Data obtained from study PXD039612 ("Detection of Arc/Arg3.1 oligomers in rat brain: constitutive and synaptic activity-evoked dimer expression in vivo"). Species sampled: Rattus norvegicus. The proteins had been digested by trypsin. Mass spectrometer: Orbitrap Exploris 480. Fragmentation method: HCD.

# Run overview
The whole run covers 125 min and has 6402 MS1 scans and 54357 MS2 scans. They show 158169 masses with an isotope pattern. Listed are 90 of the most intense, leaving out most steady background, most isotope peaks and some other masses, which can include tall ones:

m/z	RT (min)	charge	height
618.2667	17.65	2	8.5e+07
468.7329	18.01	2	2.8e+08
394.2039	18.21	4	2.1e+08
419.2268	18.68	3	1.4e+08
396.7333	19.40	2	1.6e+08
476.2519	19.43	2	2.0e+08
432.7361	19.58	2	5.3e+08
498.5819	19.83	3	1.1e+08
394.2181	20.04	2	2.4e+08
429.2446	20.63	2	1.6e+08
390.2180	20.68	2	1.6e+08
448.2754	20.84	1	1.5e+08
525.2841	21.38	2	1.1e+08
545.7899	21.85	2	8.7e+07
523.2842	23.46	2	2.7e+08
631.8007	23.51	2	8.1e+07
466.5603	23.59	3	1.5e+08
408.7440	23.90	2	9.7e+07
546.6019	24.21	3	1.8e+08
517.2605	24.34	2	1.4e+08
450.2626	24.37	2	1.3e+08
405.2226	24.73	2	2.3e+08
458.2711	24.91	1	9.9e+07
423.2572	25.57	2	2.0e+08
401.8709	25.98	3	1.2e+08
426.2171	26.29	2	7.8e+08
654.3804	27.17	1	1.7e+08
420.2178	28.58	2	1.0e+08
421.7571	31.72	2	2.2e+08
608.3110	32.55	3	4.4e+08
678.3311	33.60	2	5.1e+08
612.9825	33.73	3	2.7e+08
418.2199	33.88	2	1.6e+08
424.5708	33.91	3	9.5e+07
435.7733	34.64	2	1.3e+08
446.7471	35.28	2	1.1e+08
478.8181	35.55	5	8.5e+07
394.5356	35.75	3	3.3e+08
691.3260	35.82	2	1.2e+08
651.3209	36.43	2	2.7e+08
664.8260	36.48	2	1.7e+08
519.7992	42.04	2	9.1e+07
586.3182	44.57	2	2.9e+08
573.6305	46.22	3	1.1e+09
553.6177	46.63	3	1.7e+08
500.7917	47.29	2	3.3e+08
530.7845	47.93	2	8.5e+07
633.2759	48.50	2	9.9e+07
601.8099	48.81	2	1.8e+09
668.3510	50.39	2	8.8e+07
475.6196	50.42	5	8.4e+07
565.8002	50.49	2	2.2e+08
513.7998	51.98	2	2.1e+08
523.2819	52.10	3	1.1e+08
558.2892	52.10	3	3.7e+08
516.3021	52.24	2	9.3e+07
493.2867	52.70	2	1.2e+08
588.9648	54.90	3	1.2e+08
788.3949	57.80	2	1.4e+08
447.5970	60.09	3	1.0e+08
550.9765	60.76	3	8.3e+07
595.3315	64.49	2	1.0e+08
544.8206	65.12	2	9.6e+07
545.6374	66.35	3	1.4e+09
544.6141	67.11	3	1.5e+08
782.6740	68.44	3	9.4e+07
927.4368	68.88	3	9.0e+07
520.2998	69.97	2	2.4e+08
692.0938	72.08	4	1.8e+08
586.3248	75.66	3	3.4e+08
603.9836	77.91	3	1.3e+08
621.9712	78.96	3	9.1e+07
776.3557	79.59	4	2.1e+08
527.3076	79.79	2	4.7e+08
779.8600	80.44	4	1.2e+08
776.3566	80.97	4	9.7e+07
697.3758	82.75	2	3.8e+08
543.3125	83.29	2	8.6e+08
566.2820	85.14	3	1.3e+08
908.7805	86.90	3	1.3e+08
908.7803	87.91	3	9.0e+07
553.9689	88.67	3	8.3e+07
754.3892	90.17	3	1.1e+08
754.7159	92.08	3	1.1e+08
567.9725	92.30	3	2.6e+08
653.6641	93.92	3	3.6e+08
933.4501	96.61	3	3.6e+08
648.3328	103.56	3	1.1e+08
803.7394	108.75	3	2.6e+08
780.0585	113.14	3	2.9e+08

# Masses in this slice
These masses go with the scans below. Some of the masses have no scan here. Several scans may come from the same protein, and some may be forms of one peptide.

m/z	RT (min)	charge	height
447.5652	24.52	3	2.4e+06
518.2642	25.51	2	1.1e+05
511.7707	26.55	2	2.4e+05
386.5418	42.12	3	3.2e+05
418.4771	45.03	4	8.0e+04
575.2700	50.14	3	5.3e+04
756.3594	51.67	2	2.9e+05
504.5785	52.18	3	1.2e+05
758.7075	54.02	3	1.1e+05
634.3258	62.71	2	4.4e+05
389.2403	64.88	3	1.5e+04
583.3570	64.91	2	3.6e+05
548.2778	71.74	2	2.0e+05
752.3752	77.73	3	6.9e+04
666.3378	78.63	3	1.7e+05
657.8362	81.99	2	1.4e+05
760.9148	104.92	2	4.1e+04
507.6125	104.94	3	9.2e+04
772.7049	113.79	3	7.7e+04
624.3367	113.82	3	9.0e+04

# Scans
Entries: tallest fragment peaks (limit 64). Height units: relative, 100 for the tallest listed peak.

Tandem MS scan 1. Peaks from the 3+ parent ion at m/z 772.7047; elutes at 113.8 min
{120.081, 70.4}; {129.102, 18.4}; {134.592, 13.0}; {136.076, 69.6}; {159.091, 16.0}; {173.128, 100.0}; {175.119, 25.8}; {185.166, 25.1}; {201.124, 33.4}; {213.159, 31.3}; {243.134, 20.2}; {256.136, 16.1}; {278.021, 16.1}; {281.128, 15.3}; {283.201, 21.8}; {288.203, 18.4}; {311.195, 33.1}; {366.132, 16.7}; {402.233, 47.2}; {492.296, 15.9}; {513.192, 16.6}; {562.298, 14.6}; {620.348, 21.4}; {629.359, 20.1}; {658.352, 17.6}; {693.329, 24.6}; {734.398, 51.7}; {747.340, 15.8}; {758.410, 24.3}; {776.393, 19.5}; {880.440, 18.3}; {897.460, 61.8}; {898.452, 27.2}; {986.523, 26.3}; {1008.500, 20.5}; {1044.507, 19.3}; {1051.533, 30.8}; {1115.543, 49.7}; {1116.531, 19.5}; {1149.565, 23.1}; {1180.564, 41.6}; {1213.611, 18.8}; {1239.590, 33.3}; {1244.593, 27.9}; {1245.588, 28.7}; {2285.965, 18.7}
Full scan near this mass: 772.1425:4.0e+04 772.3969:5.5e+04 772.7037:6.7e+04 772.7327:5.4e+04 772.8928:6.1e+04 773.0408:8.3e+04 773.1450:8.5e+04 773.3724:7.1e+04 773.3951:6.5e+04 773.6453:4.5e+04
Hits:
1. SIYSDFVFLEAM(ox)YNQGFIR (0.99)
Source protein: NADH dehydrogenase [ubiquinone] 1 alpha subcomplex subunit 10, mitochondrial (Ndufa10, Q561S0)
Matched peaks: 175.119 (y1), 288.203 (y2), 492.296 (y4), 620.348 (y5), 734.398 (y6), 897.460 (y7), 1044.507 (y8), 1115.543 (y9), 1244.593 (y10), 201.124 (b2), 880.440 (y7-17), 1051.533 (y9-64), 173.128 (a2), 243.134 (int(LE)), 366.132 (int(YSD)), 120.081 (F immonium), 136.076 (Y immonium), 1245.588 (y10 isotope)

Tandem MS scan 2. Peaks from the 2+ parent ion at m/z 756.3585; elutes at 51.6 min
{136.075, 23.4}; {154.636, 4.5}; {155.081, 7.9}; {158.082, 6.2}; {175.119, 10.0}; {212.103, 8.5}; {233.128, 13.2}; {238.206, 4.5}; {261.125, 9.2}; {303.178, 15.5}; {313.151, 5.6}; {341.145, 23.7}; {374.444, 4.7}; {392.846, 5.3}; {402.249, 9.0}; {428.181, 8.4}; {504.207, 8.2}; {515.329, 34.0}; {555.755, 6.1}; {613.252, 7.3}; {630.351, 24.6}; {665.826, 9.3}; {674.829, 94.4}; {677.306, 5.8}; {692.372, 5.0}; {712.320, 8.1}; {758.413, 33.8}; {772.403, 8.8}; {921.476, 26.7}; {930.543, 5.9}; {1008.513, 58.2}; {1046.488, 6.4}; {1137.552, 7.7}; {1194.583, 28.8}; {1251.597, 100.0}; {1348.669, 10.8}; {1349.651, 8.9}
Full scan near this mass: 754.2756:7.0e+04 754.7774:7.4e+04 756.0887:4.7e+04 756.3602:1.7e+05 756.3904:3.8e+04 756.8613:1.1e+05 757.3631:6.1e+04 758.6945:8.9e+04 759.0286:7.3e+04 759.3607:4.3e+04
Hits:
1. YPGGESYQDLVQR (0.99)
Source protein: 6-phosphofructo-2-kinase/fructose-2,6-bisphosphatase 2 (Pfkfb2, Q9JJH5)
Matched peaks: 175.119 (y1), 303.178 (y2), 402.249 (y3), 515.329 (y4), 630.351 (y5), 758.413 (y6), 921.476 (y7), 1008.513 (y8), 1137.552 (y9), 1194.583 (y10), 1251.597 (y11), 1348.669 (y12), 674.829 (y12(2+)), 261.125 (b2), 504.207 (b5), 665.826 (y12-18(2+)), 233.128 (a2), 155.081 (int(PG)), 212.103 (int(PGG)), 341.145 (int(PGGE)), 428.181 (int(PGGES)), 136.075 (Y immonium)

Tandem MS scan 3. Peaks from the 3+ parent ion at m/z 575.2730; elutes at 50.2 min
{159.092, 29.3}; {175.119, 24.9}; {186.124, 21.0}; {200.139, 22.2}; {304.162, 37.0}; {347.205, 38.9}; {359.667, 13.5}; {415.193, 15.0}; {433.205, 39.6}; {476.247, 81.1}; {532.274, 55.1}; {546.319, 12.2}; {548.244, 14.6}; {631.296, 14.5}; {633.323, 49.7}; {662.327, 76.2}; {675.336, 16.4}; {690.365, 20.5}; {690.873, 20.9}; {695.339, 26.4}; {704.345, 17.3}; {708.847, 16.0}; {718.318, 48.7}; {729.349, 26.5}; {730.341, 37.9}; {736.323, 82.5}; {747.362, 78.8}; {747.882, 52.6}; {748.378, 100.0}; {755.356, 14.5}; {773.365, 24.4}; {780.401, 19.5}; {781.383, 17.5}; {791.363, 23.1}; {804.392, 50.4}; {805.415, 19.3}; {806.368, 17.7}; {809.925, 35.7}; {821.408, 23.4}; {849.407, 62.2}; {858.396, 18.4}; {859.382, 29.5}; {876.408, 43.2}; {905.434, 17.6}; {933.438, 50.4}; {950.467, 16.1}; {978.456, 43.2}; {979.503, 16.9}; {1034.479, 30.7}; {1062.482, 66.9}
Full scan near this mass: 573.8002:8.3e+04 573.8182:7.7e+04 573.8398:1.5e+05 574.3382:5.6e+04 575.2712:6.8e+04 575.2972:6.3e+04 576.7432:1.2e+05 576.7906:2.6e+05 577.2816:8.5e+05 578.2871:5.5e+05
Hits:
1. LFREEEEEWEATR (0.90)
Source protein: PNMA family member 3 (Pnma3, D3Z8Y9)
Matched peaks: 175.119 (y1), 347.205 (y3), 476.247 (y4), 662.327 (y5), 791.363 (y6), 804.392 (b6), 933.438 (b7), 1062.482 (b8), 773.365 (y6-18), 905.434 (a7), 1034.479 (a8), 415.193 (int(REE)), 159.092 (W immonium)

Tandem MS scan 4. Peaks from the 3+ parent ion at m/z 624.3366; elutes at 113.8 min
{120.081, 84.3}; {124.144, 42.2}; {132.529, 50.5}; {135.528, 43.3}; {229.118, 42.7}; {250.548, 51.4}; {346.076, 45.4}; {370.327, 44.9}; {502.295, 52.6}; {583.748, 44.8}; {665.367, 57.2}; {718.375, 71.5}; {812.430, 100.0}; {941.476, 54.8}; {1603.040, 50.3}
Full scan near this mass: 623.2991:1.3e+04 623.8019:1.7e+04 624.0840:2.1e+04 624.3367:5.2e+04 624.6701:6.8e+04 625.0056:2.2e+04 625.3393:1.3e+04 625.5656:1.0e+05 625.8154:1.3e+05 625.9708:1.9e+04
Hits:
1. FTDLIQLVEFYQLNK (0.90)
Source protein: Growth factor receptor-bound protein 14 (Grb14, O88900)
Matched peaks: 502.295 (y4), 665.367 (y5), 812.430 (y6), 941.476 (y7), 718.375 (b6), 229.118 (int(DL)), 120.081 (F immonium)

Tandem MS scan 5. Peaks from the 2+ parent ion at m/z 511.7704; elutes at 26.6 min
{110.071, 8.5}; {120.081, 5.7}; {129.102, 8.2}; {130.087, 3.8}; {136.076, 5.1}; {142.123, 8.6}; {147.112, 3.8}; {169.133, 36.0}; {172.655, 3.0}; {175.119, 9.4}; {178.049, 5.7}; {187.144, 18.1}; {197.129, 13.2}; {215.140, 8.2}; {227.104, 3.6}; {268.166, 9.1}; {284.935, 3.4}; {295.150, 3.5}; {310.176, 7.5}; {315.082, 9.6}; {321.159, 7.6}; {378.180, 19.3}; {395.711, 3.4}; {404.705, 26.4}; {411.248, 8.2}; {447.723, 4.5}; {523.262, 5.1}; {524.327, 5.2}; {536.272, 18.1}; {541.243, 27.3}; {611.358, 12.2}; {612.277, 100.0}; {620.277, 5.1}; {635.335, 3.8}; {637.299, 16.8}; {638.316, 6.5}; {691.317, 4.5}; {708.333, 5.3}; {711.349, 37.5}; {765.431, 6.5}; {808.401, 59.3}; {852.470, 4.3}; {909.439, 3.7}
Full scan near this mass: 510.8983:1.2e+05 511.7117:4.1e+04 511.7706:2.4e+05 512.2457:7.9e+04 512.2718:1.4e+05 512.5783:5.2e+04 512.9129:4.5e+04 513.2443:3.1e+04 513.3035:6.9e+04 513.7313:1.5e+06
Hits:
1. LTPVAYGC(pam)K (0.90)
Source protein: 6-phosphofructo-2-kinase/fructose-2,6-bisphosphatase 2 (Pfkfb2, Q9JJH5) (or a close relative)
Matched peaks: 147.112 (y1), 321.159 (y2), 378.180 (y3), 541.243 (y4), 612.277 (y5), 711.349 (y6), 808.401 (y7), 404.705 (y7(2+)), 909.439 (y8), 215.140 (b2), 129.102 (y1-18), 130.087 (y1-17), 197.129 (b2-18), 187.144 (a2), 268.166 (int(PVA)), 136.076 (Y immonium)

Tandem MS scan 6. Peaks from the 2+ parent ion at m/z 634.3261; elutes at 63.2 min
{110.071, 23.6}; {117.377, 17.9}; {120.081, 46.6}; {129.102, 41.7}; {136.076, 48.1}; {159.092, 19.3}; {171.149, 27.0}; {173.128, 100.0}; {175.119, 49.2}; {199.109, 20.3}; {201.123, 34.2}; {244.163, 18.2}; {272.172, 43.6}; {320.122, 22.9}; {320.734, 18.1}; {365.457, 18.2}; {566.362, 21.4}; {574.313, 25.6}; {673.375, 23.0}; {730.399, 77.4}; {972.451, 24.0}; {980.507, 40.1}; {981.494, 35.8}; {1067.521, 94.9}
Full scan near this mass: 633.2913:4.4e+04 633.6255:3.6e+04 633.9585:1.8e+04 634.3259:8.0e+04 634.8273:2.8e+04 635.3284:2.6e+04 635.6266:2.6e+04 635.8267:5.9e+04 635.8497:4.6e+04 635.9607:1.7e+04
Hits:
1. SLSSYGVNWVR (0.99)
Matched peaks: 175.119 (y1), 574.313 (y4), 673.375 (y5), 730.399 (y6), 980.507 (y8), 1067.521 (y9), 201.123 (b2), 173.128 (a2), 136.076 (Y immonium), 159.092 (W immonium)

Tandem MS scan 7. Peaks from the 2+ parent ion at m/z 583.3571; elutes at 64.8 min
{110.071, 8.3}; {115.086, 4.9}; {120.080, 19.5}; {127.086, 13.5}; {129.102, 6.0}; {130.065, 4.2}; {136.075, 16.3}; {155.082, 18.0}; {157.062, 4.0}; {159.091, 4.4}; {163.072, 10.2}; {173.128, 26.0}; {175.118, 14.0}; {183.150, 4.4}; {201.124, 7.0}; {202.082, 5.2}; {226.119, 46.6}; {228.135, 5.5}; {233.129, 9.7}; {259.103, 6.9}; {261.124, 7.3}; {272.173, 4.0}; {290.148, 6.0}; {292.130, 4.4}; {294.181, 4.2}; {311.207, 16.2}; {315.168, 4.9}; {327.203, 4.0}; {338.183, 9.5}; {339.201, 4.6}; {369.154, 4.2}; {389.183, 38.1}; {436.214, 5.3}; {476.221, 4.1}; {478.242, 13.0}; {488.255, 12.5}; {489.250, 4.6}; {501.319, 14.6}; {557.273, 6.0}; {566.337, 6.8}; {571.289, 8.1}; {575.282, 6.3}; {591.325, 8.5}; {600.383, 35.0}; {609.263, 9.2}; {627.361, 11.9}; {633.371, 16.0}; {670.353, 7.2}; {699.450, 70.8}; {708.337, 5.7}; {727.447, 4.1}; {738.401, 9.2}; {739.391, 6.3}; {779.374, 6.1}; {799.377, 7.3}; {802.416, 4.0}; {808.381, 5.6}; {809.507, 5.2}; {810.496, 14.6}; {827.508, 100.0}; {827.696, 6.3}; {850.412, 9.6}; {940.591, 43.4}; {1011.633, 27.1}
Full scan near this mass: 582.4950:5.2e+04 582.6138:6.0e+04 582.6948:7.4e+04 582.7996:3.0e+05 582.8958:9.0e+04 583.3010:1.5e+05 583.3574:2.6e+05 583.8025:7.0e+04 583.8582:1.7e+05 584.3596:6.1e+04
Hits:
1. GPALQVVNVLR (0.99)
Source protein: PNMA family member 3 (Pnma3, D3Z8Y9)
Matched peaks: 175.118 (y1), 501.319 (y4), 600.383 (y5), 699.450 (y6), 827.508 (y7), 940.591 (y8), 1011.633 (y9), 155.082 (b2), 226.119 (b3), 339.201 (b4), 566.337 (b6), 810.496 (y7-17), 127.086 (a2), 311.207 (a4), 228.135 (int(QV)), 327.203 (int(QVV))

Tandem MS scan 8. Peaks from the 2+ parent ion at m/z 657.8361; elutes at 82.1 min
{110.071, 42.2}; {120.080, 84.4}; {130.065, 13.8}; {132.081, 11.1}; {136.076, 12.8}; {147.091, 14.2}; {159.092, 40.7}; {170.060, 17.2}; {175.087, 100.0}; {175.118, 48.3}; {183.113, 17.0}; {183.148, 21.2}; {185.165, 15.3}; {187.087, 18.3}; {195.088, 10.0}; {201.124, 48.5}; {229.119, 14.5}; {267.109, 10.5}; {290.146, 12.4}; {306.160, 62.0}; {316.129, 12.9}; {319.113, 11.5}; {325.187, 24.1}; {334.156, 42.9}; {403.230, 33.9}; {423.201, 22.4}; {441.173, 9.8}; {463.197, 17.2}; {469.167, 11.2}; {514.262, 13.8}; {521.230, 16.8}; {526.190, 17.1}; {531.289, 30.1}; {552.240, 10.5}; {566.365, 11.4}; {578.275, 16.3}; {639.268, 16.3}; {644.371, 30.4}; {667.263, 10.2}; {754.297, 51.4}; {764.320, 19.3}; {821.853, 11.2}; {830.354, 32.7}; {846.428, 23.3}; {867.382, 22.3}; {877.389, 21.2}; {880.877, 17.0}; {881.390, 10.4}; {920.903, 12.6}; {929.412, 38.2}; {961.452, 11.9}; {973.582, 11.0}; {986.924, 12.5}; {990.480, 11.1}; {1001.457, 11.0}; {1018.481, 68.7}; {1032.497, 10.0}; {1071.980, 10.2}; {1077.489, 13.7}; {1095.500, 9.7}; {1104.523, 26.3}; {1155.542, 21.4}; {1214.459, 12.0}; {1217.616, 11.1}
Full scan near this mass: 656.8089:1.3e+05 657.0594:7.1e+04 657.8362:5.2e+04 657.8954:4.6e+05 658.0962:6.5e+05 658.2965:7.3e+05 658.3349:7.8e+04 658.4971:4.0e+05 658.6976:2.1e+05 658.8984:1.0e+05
Hits:
1. PLNLLQDWC(cam)R (0.99)
Source protein: PNMA family member 3 (Pnma3, D3Z8Y9)
Matched peaks: 175.118 (y1), 521.230 (y3), 764.320 (y5), 877.389 (y6), 990.480 (y7), 1104.523 (y8), 1217.616 (y9), 325.187 (b3), 183.148 (a2), 159.092 (W immonium)

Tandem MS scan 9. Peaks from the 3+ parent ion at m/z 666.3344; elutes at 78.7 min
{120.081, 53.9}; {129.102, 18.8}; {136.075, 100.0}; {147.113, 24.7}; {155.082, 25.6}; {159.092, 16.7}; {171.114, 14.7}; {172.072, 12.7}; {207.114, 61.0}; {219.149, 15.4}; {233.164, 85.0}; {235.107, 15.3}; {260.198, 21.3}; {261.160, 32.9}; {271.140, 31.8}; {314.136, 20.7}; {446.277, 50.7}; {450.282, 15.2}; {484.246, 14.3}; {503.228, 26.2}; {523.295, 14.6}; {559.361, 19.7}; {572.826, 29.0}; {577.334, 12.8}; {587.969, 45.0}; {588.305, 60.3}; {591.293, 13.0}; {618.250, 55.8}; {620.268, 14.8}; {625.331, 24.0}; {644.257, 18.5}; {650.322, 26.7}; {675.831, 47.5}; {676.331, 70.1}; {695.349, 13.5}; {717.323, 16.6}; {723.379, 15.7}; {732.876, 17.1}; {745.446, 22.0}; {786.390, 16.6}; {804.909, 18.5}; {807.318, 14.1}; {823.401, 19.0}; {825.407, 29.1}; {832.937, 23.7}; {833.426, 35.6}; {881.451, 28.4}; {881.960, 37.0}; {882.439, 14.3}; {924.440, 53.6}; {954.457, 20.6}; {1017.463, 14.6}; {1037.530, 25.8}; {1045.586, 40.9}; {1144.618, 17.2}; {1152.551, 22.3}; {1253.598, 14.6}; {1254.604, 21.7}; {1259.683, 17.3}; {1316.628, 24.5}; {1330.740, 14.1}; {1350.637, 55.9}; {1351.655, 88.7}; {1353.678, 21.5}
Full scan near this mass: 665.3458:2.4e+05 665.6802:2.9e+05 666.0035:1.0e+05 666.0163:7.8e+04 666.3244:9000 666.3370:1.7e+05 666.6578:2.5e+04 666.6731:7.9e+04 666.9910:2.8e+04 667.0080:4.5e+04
Hits:
1. YAPGYN(deam)ADVGDKWIWLK (0.95)
Source protein: NADH dehydrogenase [ubiquinone] 1 alpha subcomplex subunit 10, mitochondrial (Ndufa10, Q561S0)
Matched peaks: 147.113 (y1), 260.198 (y2), 446.277 (y3), 559.361 (y4), 745.446 (y5), 1045.586 (y8), 523.295 (y8(2+)), 572.826 (y9(2+)), 1259.683 (y10), 1330.740 (y11), 723.379 (y12(2+)), 804.909 (y13(2+)), 833.426 (y14(2+)), 881.960 (y15(2+)), 235.107 (b2), 129.102 (y1-18), 207.114 (a2), 136.075 (Y immonium), 159.092 (W immonium)

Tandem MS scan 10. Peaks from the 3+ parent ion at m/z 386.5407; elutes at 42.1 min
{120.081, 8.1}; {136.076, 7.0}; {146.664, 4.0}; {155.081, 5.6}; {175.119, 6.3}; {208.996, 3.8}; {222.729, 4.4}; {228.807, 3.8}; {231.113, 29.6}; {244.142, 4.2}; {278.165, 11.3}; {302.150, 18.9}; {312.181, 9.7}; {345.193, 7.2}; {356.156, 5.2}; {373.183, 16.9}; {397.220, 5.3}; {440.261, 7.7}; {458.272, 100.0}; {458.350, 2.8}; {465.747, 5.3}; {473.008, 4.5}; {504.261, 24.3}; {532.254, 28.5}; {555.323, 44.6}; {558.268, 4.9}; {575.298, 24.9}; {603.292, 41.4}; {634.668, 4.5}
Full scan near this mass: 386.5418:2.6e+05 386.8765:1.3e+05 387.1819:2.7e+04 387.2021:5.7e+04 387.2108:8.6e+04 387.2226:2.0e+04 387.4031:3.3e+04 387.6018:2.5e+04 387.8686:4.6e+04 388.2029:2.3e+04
Hits: no confident match

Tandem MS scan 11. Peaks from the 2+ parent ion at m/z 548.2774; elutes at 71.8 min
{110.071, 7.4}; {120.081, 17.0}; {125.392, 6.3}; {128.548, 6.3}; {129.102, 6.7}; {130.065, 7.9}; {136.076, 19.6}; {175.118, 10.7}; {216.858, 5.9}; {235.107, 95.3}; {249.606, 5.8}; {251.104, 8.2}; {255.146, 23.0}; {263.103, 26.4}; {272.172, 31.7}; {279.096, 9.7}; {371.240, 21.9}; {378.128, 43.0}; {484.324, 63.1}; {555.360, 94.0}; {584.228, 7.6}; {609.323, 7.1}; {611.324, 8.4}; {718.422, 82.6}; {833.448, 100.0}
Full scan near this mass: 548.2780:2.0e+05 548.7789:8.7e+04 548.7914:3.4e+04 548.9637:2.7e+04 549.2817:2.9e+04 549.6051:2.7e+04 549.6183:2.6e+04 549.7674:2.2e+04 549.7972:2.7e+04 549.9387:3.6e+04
Hits:
1. DFDYALVPR (0.99)
Source protein: PNMA family member 3 (Pnma3, D3Z8Y9)
Matched peaks: 175.118 (y1), 272.172 (y2), 371.240 (y3), 484.324 (y4), 555.360 (y5), 718.422 (y6), 833.448 (y7), 263.103 (b2), 378.128 (b3), 255.146 (y2-17), 235.107 (a2), 251.104 (int(DY-28)), 279.096 (int(DY)), 120.081 (F immonium), 136.076 (Y immonium)

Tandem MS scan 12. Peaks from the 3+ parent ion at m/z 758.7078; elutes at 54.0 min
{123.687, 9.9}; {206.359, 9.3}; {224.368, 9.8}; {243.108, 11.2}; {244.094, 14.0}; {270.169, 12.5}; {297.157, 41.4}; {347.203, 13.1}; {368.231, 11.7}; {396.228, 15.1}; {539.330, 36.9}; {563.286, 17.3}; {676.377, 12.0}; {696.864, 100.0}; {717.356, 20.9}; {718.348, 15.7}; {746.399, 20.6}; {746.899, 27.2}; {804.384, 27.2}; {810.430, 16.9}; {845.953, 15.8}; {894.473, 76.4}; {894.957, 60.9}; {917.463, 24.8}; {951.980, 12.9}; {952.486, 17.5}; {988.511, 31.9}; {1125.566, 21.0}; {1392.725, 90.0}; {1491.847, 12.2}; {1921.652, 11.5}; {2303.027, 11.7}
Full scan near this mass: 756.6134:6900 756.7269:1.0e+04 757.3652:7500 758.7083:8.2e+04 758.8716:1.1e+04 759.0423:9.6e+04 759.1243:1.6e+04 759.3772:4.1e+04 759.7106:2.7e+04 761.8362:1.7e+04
Hits:
1. GDAQDPAQVPGLHALSPASDATR (0.99)
Source protein: Growth factor receptor-bound protein 14 (Grb14, O88900)
Matched peaks: 347.203 (y3), 717.356 (y7), 804.384 (y8), 917.463 (y9), 988.511 (y10), 1125.566 (y11), 563.286 (y11(2+)), 1392.725 (y14), 696.864 (y14(2+)), 746.399 (y15(2+)), 810.430 (y16(2+)), 845.953 (y17(2+)), 894.473 (y18(2+)), 951.980 (y19(2+)), 244.094 (b3), 297.157 (int(PAQ)), 746.899 (y15(2+) isotope), 952.486 (y19(2+) isotope)

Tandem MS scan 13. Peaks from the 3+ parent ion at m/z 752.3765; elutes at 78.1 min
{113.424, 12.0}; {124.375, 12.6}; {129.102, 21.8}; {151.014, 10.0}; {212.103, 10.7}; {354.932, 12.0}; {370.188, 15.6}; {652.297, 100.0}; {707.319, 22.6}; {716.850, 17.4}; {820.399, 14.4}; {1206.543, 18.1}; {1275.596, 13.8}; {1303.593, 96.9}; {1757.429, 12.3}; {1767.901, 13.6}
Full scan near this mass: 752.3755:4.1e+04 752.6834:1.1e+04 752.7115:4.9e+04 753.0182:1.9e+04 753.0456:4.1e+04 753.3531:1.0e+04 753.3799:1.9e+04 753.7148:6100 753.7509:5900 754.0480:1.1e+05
Hits:
1. GGPWEVVVKPPNSDDEFLNR (0.60)
Source protein: PNMA family member 3 (Pnma3, D3Z8Y9), if the peptide is right
Matched peaks: 1206.543 (y10), 1303.593 (y11), 652.297 (y11(2+)), 212.103 (b3)

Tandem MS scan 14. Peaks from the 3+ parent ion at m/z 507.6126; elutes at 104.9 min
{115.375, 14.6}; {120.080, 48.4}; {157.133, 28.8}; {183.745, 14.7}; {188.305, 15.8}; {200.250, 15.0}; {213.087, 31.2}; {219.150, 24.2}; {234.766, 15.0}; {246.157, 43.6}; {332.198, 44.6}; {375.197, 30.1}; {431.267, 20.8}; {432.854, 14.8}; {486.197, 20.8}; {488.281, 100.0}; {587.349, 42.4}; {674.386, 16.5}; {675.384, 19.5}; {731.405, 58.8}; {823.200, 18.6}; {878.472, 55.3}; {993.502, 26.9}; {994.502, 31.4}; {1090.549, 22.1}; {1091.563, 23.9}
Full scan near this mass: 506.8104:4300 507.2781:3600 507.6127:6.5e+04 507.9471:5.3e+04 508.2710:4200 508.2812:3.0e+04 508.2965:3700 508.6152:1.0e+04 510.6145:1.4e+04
Hits:
1. ALFVPDFGSVLEAR (0.90)
Source protein: PNMA family member 3 (Pnma3, D3Z8Y9)
Matched peaks: 246.157 (y2), 375.197 (y3), 488.281 (y4), 587.349 (y5), 674.386 (y6), 731.405 (y7), 878.472 (y8), 993.502 (y9), 1090.549 (y10), 332.198 (b3), 431.267 (b4), 157.133 (a2), 213.087 (int(PD)), 120.080 (F immonium), 994.502 (y9 isotope)

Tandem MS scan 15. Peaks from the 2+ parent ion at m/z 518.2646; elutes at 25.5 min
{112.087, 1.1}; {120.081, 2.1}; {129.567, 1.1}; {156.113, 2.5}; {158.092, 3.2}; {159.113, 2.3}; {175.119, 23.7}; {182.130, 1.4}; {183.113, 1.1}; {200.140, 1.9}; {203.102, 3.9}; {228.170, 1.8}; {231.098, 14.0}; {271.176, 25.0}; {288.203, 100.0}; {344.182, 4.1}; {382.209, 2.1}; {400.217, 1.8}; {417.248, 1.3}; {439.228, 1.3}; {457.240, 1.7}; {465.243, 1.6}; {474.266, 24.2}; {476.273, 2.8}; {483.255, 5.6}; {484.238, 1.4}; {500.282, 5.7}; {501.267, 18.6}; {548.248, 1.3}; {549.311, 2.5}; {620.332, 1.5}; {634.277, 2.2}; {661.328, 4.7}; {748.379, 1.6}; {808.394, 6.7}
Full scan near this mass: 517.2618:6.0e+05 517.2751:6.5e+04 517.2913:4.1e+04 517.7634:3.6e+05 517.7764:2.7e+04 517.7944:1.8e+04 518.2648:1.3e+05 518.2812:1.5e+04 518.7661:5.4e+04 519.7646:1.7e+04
Hits:
1. QVFGSVENR (0.90)
Source protein: PNMA family member 3 (Pnma3, D3Z8Y9)
Matched peaks: 175.119 (y1), 661.328 (y6), 808.394 (y7), 158.092 (y1-17), 200.140 (a2), 112.087 (R-17 immonium), 120.081 (F immonium)

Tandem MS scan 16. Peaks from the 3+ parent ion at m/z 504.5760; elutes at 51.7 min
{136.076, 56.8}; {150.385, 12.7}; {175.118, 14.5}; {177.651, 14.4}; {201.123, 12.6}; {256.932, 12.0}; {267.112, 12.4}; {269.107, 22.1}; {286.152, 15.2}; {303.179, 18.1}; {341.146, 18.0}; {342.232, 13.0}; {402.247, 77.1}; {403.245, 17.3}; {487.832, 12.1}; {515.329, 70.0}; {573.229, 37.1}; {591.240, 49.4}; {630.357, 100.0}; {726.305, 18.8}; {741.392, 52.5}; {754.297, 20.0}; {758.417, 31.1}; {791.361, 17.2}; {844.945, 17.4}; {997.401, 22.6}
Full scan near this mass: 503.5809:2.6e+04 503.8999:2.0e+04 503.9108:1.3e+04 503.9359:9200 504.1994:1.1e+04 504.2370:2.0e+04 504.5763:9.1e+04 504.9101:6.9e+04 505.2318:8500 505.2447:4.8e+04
Same neutral mass as scan 2, in a different charge state and at about the same time. Recurring here: that scan's y1, y2, y3, y4, y5 and y6.
Hits:
1. YPGGESYQDLVQR (0.99)
Source protein: 6-phosphofructo-2-kinase/fructose-2,6-bisphosphatase 2 (Pfkfb2, Q9JJH5)
Matched peaks: 175.118 (y1), 303.179 (y2), 402.247 (y3), 515.329 (y4), 630.357 (y5), 758.417 (y6), 591.240 (b6), 754.297 (b7), 997.401 (b9), 286.152 (y2-17), 741.392 (y6-17), 573.229 (b6-18), 726.305 (a7), 341.146 (int(PGGE)), 136.076 (Y immonium)

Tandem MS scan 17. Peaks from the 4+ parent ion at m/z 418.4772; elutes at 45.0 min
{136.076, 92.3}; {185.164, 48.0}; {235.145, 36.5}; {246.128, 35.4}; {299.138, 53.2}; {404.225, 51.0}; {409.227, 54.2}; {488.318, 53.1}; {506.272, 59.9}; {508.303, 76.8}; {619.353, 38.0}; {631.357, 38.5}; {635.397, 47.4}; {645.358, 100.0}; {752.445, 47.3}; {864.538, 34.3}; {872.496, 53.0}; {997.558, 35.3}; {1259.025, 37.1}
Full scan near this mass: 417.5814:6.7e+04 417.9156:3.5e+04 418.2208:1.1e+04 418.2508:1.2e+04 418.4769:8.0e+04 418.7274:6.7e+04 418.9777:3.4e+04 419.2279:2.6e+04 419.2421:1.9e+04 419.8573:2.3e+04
Hits:
1. IVYYLM(ox)NIHVHPR (0.90)
Source protein: 6-phosphofructo-2-kinase/fructose-2,6-bisphosphatase 2 (Pfkfb2, Q9JJH5)
Matched peaks: 409.227 (y3), 508.303 (y4), 645.358 (y5), 872.496 (y7), 185.164 (a2), 136.076 (Y immonium)

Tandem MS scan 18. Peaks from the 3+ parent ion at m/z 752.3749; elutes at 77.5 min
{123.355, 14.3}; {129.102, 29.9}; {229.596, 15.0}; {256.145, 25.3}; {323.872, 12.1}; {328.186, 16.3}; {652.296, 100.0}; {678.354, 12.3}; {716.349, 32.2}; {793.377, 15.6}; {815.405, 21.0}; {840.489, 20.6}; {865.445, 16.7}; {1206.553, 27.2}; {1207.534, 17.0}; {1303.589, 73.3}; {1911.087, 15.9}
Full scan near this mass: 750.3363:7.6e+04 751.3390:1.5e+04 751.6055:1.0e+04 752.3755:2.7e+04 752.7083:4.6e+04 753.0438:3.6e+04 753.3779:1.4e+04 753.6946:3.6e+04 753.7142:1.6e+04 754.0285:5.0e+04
Hits:
1. GGPWEVVVKPPNSDDEFLNR (0.90)
Source protein: PNMA family member 3 (Pnma3, D3Z8Y9)
Matched peaks: 678.354 (y5), 793.377 (y6), 1206.553 (y10), 1303.589 (y11), 652.296 (y11(2+)), 716.349 (y12(2+)), 815.405 (y14(2+)), 328.186 (int(EVV))

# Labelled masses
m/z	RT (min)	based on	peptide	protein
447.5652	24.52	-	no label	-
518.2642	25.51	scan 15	QVFGSVENR	Pnma3
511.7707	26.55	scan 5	LTPVAYGC(pam)K	Pfkfb2 (or a close relative)
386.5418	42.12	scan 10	no label	-
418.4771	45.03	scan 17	IVYYLM(ox)NIHVHPR	Pfkfb2
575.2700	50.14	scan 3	LFREEEEEWEATR	Pnma3
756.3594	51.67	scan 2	YPGGESYQDLVQR	Pfkfb2
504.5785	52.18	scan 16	YPGGESYQDLVQR	Pfkfb2
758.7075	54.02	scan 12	GDAQDPAQVPGLHALSPASDATR	Grb14
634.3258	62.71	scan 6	SLSSYGVNWVR	-
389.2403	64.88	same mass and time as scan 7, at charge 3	GPALQVVNVLR	Pnma3
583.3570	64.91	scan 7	GPALQVVNVLR	Pnma3
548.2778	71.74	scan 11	DFDYALVPR	Pnma3
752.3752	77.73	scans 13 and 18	GGPWEVVVKPPNSDDEFLNR	Pnma3
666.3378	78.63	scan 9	YAPGYN(deam)ADVGDKWIWLK	Ndufa10
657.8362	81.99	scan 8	PLNLLQDWC(cam)R	Pnma3
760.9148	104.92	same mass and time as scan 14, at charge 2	ALFVPDFGSVLEAR	Pnma3
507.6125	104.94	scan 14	ALFVPDFGSVLEAR	Pnma3
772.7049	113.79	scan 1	SIYSDFVFLEAM(ox)YNQGFIR	Ndufa10
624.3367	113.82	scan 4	FTDLIQLVEFYQLNK	Grb14

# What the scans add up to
- Scans 1 and 9: 2 peptides of NADH dehydrogenase [ubiquinone] 1 alpha subcomplex subunit 10, mitochondrial (Ndufa10, Q561S0). These scans cover residues 162-180 and 339-355 of its 355 residues.
- Scans 2, 5, 16 and 17: 3 peptides of 6-phosphofructo-2-kinase/fructose-2,6-bisphosphatase 2 (Pfkfb2, Q9JJH5). These scans cover residues 241-253, 363-375 and 426-434 of its 557 residues. 1 of the peptides could also come from a close relative.
- Scans 3, 7, 8, 11, 14, 15 and 18: 7 peptides of PNMA family member 3 (Pnma3, D3Z8Y9). These scans cover residues 2-11, 72-80, 86-105, 211-221, 238-246, 329-341 and 366-379 of its 465 residues. Scan 13 may belong here too.
- Scans 4 and 12: 2 peptides of Growth factor receptor-bound protein 14 (Grb14, O88900). These scans cover residues 34-56 and 508-522 of its 538 residues.